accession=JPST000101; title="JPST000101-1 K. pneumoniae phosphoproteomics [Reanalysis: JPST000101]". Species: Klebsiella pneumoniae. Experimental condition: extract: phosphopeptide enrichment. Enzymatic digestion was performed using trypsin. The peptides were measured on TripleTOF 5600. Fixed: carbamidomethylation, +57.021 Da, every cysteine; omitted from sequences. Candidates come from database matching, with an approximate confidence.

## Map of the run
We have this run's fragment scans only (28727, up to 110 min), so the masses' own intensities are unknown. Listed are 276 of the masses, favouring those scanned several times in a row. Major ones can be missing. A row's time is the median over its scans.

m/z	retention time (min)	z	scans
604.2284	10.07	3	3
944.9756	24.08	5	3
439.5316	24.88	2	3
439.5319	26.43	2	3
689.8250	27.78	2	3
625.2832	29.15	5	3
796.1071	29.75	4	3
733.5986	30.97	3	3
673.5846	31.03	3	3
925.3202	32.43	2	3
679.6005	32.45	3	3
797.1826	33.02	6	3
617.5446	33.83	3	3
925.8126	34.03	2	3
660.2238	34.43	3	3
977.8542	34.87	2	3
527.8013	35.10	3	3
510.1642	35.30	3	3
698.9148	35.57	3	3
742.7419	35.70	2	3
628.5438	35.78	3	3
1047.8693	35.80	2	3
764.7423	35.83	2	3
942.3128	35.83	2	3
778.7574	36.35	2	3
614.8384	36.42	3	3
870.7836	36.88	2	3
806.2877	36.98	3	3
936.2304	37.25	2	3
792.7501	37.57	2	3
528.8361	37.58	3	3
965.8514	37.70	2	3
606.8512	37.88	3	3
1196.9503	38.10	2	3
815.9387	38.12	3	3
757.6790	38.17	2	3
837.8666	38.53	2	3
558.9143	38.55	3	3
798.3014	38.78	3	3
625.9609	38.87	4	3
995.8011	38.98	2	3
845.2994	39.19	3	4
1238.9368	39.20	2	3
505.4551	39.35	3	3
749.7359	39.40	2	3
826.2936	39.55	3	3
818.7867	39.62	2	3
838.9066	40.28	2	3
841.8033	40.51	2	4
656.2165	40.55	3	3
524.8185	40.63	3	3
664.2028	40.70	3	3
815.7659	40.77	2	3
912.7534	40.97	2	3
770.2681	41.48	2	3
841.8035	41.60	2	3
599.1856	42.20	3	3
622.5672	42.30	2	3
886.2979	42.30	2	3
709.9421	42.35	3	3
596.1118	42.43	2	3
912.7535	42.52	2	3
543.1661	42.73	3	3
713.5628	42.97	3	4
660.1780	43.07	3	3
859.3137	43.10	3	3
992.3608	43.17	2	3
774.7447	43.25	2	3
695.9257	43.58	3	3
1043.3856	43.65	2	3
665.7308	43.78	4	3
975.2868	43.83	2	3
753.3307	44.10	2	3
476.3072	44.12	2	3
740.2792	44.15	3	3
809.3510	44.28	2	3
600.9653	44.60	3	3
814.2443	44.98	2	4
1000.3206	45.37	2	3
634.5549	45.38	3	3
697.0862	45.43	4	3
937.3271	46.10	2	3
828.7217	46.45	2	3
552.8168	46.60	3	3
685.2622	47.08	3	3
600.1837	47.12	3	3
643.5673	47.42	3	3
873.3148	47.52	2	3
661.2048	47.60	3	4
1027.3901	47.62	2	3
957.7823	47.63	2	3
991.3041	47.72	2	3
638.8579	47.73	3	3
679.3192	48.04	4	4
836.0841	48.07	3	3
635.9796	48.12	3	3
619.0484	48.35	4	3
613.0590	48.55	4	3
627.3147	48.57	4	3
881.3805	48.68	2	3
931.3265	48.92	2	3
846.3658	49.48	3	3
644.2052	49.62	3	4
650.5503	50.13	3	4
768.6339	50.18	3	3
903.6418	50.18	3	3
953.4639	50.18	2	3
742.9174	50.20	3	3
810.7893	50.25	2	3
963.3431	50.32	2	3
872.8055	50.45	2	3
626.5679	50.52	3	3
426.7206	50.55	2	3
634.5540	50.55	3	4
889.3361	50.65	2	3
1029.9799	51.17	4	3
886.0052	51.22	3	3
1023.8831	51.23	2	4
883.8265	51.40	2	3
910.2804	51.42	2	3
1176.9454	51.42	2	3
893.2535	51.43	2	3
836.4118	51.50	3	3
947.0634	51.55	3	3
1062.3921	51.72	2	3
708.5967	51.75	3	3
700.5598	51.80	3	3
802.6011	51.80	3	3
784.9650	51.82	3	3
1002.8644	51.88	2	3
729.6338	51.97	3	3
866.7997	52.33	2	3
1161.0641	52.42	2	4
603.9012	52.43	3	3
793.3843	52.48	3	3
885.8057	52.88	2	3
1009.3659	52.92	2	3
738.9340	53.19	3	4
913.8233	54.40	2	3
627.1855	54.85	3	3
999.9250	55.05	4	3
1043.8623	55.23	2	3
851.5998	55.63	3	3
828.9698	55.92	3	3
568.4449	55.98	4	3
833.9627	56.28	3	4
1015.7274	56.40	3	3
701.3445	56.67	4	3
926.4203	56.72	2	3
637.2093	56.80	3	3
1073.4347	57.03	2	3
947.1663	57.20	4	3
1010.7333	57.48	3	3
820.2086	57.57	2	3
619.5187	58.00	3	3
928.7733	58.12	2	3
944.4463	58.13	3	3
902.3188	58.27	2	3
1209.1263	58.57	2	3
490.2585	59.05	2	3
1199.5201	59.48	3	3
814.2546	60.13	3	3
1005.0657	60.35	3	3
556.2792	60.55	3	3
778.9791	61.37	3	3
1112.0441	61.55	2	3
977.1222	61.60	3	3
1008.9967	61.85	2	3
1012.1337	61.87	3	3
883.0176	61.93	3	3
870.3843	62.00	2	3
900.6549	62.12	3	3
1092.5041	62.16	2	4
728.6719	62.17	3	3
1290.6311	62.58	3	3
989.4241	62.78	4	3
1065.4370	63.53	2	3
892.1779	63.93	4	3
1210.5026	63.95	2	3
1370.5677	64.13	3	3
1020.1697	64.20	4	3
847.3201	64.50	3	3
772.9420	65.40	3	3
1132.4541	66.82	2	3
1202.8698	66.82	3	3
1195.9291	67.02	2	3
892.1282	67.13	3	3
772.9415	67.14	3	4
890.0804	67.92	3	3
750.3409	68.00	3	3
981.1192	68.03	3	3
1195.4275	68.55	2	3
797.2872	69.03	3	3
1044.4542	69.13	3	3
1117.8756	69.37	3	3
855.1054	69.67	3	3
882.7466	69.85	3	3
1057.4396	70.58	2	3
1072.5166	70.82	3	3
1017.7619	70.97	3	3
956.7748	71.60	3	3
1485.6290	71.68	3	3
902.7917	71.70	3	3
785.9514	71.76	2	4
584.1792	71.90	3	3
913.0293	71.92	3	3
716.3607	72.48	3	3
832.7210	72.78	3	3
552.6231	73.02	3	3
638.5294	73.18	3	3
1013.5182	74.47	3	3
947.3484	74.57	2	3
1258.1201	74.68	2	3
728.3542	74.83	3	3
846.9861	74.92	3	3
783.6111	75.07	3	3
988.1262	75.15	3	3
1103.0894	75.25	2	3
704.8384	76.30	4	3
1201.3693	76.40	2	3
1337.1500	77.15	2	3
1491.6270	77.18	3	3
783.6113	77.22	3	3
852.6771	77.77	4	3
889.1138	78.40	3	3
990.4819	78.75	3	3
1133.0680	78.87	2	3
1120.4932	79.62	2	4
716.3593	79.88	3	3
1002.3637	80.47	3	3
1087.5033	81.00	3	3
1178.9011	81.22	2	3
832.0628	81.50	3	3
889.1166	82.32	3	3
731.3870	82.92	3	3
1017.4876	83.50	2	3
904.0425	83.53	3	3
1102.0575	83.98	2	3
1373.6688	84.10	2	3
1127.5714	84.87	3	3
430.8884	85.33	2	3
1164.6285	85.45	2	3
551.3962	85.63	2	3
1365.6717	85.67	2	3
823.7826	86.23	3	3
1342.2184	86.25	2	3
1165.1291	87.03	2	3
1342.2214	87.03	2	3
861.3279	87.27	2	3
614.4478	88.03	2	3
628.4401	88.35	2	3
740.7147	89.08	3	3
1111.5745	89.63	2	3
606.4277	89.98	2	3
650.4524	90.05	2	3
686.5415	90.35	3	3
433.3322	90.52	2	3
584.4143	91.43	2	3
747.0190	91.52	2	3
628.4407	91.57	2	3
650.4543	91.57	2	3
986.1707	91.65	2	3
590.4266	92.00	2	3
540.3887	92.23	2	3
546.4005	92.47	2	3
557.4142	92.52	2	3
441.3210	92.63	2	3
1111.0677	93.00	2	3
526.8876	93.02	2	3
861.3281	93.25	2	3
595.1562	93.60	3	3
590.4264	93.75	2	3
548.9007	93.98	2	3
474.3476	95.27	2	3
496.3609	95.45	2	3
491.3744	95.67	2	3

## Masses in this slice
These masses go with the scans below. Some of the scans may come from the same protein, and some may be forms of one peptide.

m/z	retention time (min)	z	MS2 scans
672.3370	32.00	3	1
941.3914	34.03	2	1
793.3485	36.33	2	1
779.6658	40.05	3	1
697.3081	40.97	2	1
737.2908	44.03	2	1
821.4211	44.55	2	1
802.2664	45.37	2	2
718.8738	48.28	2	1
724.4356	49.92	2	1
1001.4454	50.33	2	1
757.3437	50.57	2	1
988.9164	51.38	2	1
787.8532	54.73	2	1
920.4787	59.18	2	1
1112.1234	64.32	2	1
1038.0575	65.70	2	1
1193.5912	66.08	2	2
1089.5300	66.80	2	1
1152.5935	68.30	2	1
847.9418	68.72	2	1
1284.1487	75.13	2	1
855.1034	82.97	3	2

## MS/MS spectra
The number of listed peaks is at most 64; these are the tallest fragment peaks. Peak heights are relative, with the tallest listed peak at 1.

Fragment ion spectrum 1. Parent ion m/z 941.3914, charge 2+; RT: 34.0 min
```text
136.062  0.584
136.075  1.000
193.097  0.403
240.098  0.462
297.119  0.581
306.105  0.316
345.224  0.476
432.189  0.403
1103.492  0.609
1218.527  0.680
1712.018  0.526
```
Possible sequences:
1. EQGYGEDNEEQEEGLR [60%]
2. none of these [40%]
Peak annotations: {"y(3)": 345.224, "y(9)": 1103.492, "y(10)": 1218.527, "b(2)-H2O": 240.098, "b(3)-H2O": 297.119, "Imm-Y": 136.075}

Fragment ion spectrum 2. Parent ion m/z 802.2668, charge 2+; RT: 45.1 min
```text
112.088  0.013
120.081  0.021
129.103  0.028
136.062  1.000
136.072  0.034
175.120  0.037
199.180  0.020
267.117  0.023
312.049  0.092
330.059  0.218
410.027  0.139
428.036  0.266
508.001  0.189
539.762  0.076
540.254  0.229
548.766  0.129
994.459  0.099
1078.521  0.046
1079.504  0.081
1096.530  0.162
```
Possible sequences: no peptide assigned

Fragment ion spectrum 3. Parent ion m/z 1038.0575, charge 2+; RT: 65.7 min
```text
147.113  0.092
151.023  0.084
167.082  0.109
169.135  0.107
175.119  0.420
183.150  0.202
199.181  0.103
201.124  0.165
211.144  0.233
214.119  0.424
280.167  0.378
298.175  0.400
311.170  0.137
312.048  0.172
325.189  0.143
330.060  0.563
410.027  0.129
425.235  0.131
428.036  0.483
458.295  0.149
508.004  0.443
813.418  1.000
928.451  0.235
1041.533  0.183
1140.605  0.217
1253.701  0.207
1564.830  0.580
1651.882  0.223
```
Possible sequences:
1. VNPLSPVDLVIDHSVTVDR [99%]
Peak annotations: {"y(1)": 175.119, "y(7)": 813.418, "y(8)": 928.451, "y(9)": 1041.533, "y(10)": 1140.605, "y(11)": 1253.701, "y(14)": 1564.830, "y(15)": 1651.882, "b(2)": 214.119, "b(3)": 311.170, "int. PL-CO": 183.150, "int. LS": 201.124, "int. PL": 211.144, "int. PLS-H2O": 280.167, "int. PLS": 298.175, "int. NPL": 325.189}

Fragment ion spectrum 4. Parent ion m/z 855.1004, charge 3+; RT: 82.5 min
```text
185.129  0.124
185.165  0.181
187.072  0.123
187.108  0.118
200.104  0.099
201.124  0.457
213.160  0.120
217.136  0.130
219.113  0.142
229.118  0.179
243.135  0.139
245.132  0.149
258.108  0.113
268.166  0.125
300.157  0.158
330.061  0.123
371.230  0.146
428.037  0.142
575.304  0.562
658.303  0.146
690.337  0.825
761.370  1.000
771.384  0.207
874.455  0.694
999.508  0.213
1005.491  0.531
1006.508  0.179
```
Possible sequences:
1. LDIATGEAVEFAEVLMIAN(+0.98)GEEIK [90%]
Peak annotations: {"y(5)": 575.304, "y(6)": 690.337, "y(7)": 761.370, "y(8)": 874.455, "y(9)": 1005.491, "b(2)": 229.118, "b(8)": 771.384, "b(10)": 999.508, "y(3)-H2O": 371.230, "a(2)": 201.124, "int. IA": 185.129, "int. VL-CO": 185.165, "int. GE": 187.072, "int. VL": 213.160, "int. LM-CO": 217.136, "int. FA": 219.113, "int. EI": 243.135, "int. LM": 245.132, "int. GEA": 258.108, "int. DIA": 300.157}

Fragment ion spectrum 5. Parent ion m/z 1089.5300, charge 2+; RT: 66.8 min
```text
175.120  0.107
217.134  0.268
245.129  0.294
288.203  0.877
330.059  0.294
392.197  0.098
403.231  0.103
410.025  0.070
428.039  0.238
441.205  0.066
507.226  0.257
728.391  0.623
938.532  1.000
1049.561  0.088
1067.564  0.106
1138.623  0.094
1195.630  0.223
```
Possible sequences:
1. LSPFFDEM(+15.99)GAEPLPVEDIR [90%]
Peak annotations: {"y(1)": 175.120, "y(2)": 288.203, "y(3)": 403.231, "y(6)": 728.391, "y(8)": 938.532, "y(9)": 1067.564, "y(10)": 1138.623, "y(11)": 1195.630, "y(9)-H2O": 1049.561, "int. PF-CO": 217.134, "int. PF": 245.129, "int. PFF": 392.197, "int. PFFD": 507.226}

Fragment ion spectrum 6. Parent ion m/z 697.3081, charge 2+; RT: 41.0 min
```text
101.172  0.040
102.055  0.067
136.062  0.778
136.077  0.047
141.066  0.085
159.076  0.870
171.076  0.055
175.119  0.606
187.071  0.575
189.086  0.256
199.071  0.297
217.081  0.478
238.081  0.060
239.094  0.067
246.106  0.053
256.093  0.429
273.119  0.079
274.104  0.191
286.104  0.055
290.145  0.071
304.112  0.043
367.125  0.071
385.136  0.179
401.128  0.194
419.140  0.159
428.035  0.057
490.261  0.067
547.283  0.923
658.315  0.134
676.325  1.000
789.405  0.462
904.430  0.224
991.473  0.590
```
Possible sequences:
1. DASESDIEGSLDR [99%]
Peak annotations: {"y(1)": 175.119, "y(2)": 290.145, "y(4)": 490.261, "y(5)": 547.283, "y(6)": 676.325, "y(7)": 789.405, "y(8)": 904.430, "y(9)": 991.473, "b(2)": 187.071, "b(3)": 274.104, "y(2)-NH3": 273.119, "y(6)-H2O": 658.315, "b(3)-H2O": 256.093, "b(4)-H2O": 385.136, "a(2)": 159.076, "a(3)": 246.106, "int. SE-CO": 189.086, "int. SE-H2O": 199.071, "int. SE": 217.081, "int. SES-H2O": 286.104, "int. SES": 304.112, "int. SESD": 419.140, "Imm-E": 102.055}

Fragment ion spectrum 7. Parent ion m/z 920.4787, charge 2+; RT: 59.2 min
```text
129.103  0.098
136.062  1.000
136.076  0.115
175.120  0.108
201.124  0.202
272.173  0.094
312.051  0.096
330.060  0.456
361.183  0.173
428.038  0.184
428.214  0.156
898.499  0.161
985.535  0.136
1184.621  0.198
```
Possible sequences:
1. DLQALDAQSPLIVDEGR [90%]
Peak annotations: {"y(1)": 175.120, "y(3)": 361.183, "y(8)": 898.499, "y(9)": 985.535, "y(11)": 1184.621, "b(4)": 428.214, "a(2)": 201.124}

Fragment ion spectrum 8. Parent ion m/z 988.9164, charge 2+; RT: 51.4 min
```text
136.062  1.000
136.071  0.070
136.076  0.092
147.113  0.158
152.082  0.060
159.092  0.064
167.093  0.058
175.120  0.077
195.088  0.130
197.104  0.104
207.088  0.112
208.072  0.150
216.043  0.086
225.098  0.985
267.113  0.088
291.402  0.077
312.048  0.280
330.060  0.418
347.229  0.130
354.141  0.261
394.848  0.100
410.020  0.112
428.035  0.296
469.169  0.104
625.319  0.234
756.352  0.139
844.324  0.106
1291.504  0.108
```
Possible sequences:
1. SHEDNWEWHMYDTVK [99%]
Peak annotations: {"y(1)": 147.113, "y(3)": 347.229, "y(5)": 625.319, "b(2)": 225.098, "b(3)": 354.141, "b(4)": 469.169, "b(2)-H2O": 207.088, "a(2)": 197.104, "Imm-Y": 136.076, "Imm-W": 159.092}

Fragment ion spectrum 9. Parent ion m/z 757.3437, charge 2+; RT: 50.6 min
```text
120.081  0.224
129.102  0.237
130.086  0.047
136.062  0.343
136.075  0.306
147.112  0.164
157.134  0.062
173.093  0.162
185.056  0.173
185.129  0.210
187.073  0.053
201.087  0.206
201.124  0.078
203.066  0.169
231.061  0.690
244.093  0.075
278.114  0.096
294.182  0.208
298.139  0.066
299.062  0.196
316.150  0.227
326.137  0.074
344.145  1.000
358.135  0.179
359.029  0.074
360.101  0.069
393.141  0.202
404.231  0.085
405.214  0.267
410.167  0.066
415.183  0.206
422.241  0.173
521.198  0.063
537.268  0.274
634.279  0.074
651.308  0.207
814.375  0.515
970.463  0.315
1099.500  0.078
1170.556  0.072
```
Possible sequences:
1. DDLAEGVYNDQFK [99%]
Peak annotations: {"y(1)": 147.112, "y(2)": 294.182, "y(3)": 422.241, "y(4)": 537.268, "y(5)": 651.308, "y(6)": 814.375, "y(8)": 970.463, "y(9)": 1099.500, "y(10)": 1170.556, "b(2)": 231.061, "b(3)": 344.145, "b(4)": 415.183, "y(1)-H2O": 129.102, "y(1)-NH3": 130.086, "y(3)-H2O": 404.231, "y(3)-NH3": 405.214, "y(5)-NH3": 634.279, "b(3)-H2O": 326.137, "a(2)": 203.066, "a(3)": 316.150, "int. LA-CO": 157.134, "int. AE-CO": 173.093, "int. LA": 185.129, "int. EG": 187.073, "int. AE": 201.087, "int. DQ": 244.093, "int. YN": 278.114, "int. NDQ": 358.135, "int. YND": 393.141, "int. YNDQ": 521.198, "Imm-F": 120.081, "Imm-Y": 136.075}

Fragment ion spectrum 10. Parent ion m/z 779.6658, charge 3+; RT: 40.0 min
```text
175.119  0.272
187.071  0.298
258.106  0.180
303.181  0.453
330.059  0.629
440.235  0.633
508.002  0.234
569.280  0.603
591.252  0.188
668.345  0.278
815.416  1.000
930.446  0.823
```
Possible sequences:
1. DAASVHGESGM(+15.99)EGYDFVEHQR [90%]
Peak annotations: {"y(1)": 175.119, "y(2)": 303.181, "y(3)": 440.235, "y(4)": 569.280, "y(5)": 668.345, "y(6)": 815.416, "y(7)": 930.446, "b(2)": 187.071, "b(3)": 258.106}

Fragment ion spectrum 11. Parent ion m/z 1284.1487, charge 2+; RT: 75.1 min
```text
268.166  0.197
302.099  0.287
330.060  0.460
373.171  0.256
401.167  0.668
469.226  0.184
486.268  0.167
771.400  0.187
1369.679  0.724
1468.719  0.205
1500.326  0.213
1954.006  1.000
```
Possible sequences:
1. GEDVVIPGLFAVGEIACVSVHGANR isolated at M+1 [60%]
2. none of these [40%]
Peak annotations: {"y(13)": 1369.679, "y(14)": 1468.719, "y(19)": 1954.006, "b(3)": 302.099, "b(4)": 401.167, "a(4)": 373.171, "int. IPG": 268.166, "int. PGLFA": 486.268}

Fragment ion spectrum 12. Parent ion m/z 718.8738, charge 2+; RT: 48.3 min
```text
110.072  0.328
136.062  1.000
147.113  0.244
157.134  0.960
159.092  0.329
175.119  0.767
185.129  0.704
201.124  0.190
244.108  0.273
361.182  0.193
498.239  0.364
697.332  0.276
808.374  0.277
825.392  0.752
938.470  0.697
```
Possible sequences:
1. ALAGWLQQAHADR [99%]
Peak annotations: {"y(1)": 175.119, "y(3)": 361.182, "y(4)": 498.239, "y(6)": 697.332, "y(7)": 825.392, "y(8)": 938.470, "b(2)": 185.129, "y(7)-NH3": 808.374, "a(2)": 157.134, "int. GW": 244.108, "Imm-H": 110.072, "Imm-W": 159.092}

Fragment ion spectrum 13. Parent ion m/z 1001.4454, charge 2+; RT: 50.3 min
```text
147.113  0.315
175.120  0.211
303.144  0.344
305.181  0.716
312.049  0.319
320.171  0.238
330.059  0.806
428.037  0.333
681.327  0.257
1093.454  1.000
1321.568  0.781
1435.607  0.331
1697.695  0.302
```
Possible sequences:
1. YRPETEMADLDNFDSAK [90%]
Peak annotations: {"y(1)": 147.113, "y(3)": 305.181, "y(6)": 681.327, "b(2)": 320.171, "b(9)": 1093.454, "b(11)": 1321.568, "b(12)": 1435.607, "b(14)": 1697.695, "b(2)-NH3": 303.144}

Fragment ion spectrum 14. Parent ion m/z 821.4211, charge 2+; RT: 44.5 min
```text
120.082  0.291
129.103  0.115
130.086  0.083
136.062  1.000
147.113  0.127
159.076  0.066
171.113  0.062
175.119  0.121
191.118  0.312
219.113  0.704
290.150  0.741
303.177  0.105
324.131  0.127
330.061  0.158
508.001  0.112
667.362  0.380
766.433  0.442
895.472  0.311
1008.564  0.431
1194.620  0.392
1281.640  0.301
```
Possible sequences:
1. AFAASGELEVNHLQR [99%]
Peak annotations: {"y(1)": 175.119, "y(2)": 303.177, "y(5)": 667.362, "y(6)": 766.433, "y(7)": 895.472, "y(8)": 1008.564, "y(10)": 1194.620, "y(11)": 1281.640, "b(2)": 219.113, "b(3)": 290.150, "a(2)": 191.118, "int. AS": 159.076, "Imm-F": 120.082}

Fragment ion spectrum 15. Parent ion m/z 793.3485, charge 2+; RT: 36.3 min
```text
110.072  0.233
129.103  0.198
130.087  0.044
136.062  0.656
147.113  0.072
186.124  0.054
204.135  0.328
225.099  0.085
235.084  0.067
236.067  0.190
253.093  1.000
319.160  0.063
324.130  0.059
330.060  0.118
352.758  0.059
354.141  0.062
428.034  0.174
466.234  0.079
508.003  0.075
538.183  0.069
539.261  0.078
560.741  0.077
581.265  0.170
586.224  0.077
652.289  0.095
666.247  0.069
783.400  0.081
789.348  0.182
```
Possible sequences:
1. DHTSDQLHADFDGK [99%]
Peak annotations: {"y(1)": 147.113, "y(2)": 204.135, "y(3)": 319.160, "y(4)": 466.234, "y(5)": 581.265, "y(6)": 652.289, "y(7)": 789.348, "b(2)": 253.093, "b(3)": 354.141, "b(10)^2": 560.741, "y(1)-H2O": 129.103, "y(1)-NH3": 130.087, "y(2)-H2O": 186.124, "b(2)-H2O": 235.084, "b(5)-H2O": 538.183, "b(6)-H2O": 666.247, "a(2)": 225.099, "int. HAD": 324.130, "Imm-H": 110.072}

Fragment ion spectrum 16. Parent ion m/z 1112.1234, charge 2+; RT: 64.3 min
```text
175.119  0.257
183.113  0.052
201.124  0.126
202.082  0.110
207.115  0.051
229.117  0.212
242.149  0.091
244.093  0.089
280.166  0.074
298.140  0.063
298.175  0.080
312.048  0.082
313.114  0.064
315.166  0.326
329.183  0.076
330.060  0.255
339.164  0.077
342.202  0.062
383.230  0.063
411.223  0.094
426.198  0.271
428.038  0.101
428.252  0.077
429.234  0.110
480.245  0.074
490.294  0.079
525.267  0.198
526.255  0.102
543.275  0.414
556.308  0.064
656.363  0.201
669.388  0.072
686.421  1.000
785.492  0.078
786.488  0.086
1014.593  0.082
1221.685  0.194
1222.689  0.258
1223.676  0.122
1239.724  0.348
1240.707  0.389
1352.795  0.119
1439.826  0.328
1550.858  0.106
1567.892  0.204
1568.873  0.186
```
Possible sequences:
1. IDISNLQSLQPGATVPVTLTR [99%]
Peak annotations: {"y(1)": 175.119, "y(4)": 490.294, "y(6)": 686.421, "y(7)": 785.492, "y(10)": 1014.593, "y(12)": 1239.724, "y(13)": 1352.795, "y(14)": 1439.826, "y(15)": 1567.892, "b(2)": 229.117, "b(3)": 342.202, "b(4)": 429.234, "b(5)": 543.275, "b(6)": 656.363, "y(6)-NH3": 669.388, "y(12)-H2O": 1221.685, "y(12)-NH3": 1222.689, "y(15)-NH3": 1550.858, "b(4)-H2O": 411.223, "b(5)-H2O": 525.267, "b(5)-NH3": 526.255, "a(2)": 201.124, "int. SN": 202.082, "int. LQ": 242.149, "int. TVP-H2O": 280.166, "int. TVP": 298.175, "int. ISN": 315.166, "int. LQS": 329.183, "int. ISNL": 428.252}

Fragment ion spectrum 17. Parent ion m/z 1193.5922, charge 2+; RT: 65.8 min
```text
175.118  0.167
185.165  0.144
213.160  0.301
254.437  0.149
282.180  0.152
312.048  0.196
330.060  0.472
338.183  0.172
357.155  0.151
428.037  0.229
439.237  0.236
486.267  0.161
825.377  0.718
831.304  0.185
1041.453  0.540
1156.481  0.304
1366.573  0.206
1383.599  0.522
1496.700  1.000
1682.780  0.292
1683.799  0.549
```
Possible sequences:
1. VIFGSTVSVLNLDTDEEQTYR [99%]
Peak annotations: {"y(1)": 175.118, "y(2)": 338.183, "y(3)": 439.237, "y(6)": 825.377, "y(8)": 1041.453, "y(9)": 1156.481, "y(11)": 1383.599, "y(12)": 1496.700, "y(14)": 1682.780, "b(2)": 213.160, "y(11)-NH3": 1366.573, "b(5)-H2O": 486.267, "a(2)": 185.165}

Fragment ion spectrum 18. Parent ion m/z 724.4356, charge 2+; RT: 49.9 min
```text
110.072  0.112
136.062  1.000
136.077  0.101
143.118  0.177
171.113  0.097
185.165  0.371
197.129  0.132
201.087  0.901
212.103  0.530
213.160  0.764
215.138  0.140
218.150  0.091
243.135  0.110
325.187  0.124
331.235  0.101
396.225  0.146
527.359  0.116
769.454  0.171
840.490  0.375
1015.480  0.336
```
Possible sequences:
1. VLAPNLAAGNPVIAK [90%]
Peak annotations: {"y(2)": 218.150, "y(3)": 331.235, "y(5)": 527.359, "y(8)": 769.454, "y(9)": 840.490, "b(2)": 213.160, "a(2)": 185.165, "int. PNL": 325.187, "int. LAPN": 396.225}

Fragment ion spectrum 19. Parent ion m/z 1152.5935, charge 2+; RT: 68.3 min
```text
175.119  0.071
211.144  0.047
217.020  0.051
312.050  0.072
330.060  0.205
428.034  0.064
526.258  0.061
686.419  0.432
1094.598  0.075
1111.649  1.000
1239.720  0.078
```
Possible sequences:
1. IDIS(+79.97)DLQSLQPGATVPVTLTR [45%]
2. IDISDLQS(+79.97)LQPGATVPVTLTR [45%]
The peaks do not settle the modification site.
Peak annotations (first sequence): {"y(1)": 175.119, "y(6)": 686.419, "y(11)": 1111.649, "y(12)": 1239.720, "b(5)-H3PO4": 526.258}

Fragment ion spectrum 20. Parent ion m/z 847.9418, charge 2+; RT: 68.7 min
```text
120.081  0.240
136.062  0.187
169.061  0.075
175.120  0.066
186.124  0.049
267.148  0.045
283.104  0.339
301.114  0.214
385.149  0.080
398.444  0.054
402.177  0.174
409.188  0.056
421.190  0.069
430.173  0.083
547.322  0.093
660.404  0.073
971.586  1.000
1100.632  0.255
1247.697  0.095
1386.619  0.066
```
Possible sequences:
1. EGNFFEPTILTGITR [99%]
Peak annotations: {"y(1)": 175.120, "y(5)": 547.322, "y(6)": 660.404, "y(9)": 971.586, "y(10)": 1100.632, "y(11)": 1247.697, "b(3)": 301.114, "b(2)-H2O": 169.061, "b(3)-H2O": 283.104, "b(4)-H2O": 430.173, "int. NFF": 409.188, "Imm-F": 120.081}

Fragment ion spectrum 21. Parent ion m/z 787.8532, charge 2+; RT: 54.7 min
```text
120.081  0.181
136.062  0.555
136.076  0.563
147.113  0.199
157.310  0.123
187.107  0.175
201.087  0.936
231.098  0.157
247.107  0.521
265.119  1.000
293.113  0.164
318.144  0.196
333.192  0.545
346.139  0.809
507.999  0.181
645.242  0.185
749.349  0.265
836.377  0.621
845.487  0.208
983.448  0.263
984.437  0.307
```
Possible sequences:
1. EYAEVFSGTEEWK [99%]
Peak annotations: {"y(1)": 147.113, "y(2)": 333.192, "y(6)": 749.349, "y(7)": 836.377, "y(8)": 983.448, "b(2)": 293.113, "b(9)": 984.437, "b(3)-H2O": 346.139, "a(2)": 265.119, "int. AE": 201.087, "int. TE": 231.098, "Imm-F": 120.081, "Imm-Y": 136.076}

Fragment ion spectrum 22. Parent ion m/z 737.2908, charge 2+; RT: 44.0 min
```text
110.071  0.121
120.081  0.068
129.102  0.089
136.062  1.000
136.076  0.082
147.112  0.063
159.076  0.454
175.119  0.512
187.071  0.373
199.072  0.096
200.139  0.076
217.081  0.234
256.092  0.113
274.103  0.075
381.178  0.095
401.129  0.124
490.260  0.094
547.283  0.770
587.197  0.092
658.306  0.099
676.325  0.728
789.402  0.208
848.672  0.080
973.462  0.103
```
Against scan 6, this peptide measures about 79.97 Da heavier. Recurring here: that scan's b(2), b(3), y(1), y(4), y(5), y(6) and y(7).
Possible sequences:
1. DASES(+79.97)DIEGSLDR [98%]
Peak annotations: {"y(1)": 175.119, "y(4)": 490.260, "y(5)": 547.283, "y(6)": 676.325, "y(7)": 789.402, "b(2)": 187.071, "b(3)": 274.103, "y(9)-H3PO4": 973.462, "b(3)-H2O": 256.092, "b(6)-H3PO4": 587.197, "a(2)": 159.076, "int. SE-H2O": 199.072, "int. SE": 217.081}

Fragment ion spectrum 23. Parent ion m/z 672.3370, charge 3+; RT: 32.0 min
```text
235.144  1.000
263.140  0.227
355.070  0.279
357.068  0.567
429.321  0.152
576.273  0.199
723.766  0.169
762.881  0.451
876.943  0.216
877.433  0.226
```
Possible sequences:
1. YVEVHRPLSQTEGENTR [60%]
2. none of these [40%]
Peak annotations: {"y(5)": 576.273, "y(13)^2": 762.881, "y(15)^2": 876.943, "b(2)": 263.140, "a(2)": 235.144}

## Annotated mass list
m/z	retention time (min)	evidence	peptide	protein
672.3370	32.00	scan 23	YVEVHRPLSQTEGENTR (uncertain)	Murein L,D-transpeptidase (A0A422ZGV1), if the peptide is right
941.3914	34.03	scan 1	EQGYGEDNEEQEEGLR (uncertain)	kdgR, if the peptide is right
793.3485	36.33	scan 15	DHTSDQLHADFDGK	Lysine--tRNA ligase (A0A2X3CXM0)
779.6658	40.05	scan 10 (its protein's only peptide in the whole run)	DAASVHGESGM(+15.99)EGYDFVEHQR	rihC (rests on one peptide)
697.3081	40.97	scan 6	DASESDIEGSLDR	sdhA
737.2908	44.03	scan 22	DASES(+79.97)DIEGSLDR	sdhA
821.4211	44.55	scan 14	AFAASGELEVNHLQR	acnA
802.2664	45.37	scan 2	not assigned	-
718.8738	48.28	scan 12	ALAGWLQQAHADR	acnA
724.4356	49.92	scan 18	VLAPNLAAGNPVIAK	NAD-dependent succinate-semialdehyde dehydrogenase (A0AAW8AH77)
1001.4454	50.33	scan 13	YRPETEMADLDNFDSAK	Lysine--tRNA ligase (A0A2X3CXM0)
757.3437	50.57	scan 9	DDLAEGVYNDQFK	Lysine--tRNA ligase (A0A2X3CXM0)
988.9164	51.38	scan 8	SHEDNWEWHMYDTVK	sdhA
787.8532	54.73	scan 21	EYAEVFSGTEEWK	acnA
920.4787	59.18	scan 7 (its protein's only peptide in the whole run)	DLQALDAQSPLIVDEGR	baeR (rests on one peptide)
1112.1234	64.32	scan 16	IDISNLQSLQPGATVPVTLTR	acnA
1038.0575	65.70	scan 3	VNPLSPVDLVIDHSVTVDR	acnA
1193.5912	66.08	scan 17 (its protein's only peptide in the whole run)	VIFGSTVSVLNLDTDEEQTYR	greA (rests on one peptide)
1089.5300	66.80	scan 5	LSPFFDEM(+15.99)GAEPLPVEDIR	acnA
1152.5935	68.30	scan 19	IDIS(+79.97)DLQSLQPGATVPVTLTR (site uncertain)	acnA (or a close relative)
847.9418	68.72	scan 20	EGNFFEPTILTGITR	NAD-dependent succinate-semialdehyde dehydrogenase (A0AAW8AH77)
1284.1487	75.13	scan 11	GEDVVIPGLFAVGEIACVSVHGANR isolated at M+1 (uncertain)	sdhA, if the peptide is right
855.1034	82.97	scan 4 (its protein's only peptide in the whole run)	LDIATGEAVEFAEVLMIAN(+0.98)GEEIK	rplU (rests on one peptide)

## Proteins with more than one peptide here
- Scans 3, 5, 12, 14, 16, 19 and 21: 7 peptides of Aconitate hydratase (acnA, A0A486SD56). These scans cover residues 65-77, 117-135, 392-406, 611-623, 644-662 and 835-855 of its 892 residues. 1 of the peptides could also come from a close relative.
- Scans 6, 8 and 22: 2 peptides of Succinate dehydrogenase flavoprotein subunit (sdhA, A0A377XNM9). These scans cover residues 60-74 and 431-443 of its 588 residues. Scan 11 may belong here too.
- Scans 9, 13 and 15: 3 peptides of Lysine--tRNA ligase (lysS_1, A0A2X3CXM0). These scans cover residues 43-56, 102-114 and 336-352 of its 505 residues.
- Scans 18 and 20: 2 peptides of NAD-dependent succinate-semialdehyde dehydrogenase (Q6294_23510, A0AAW8AH77). These scans cover residues 141-155 and 338-352 of its 456 residues.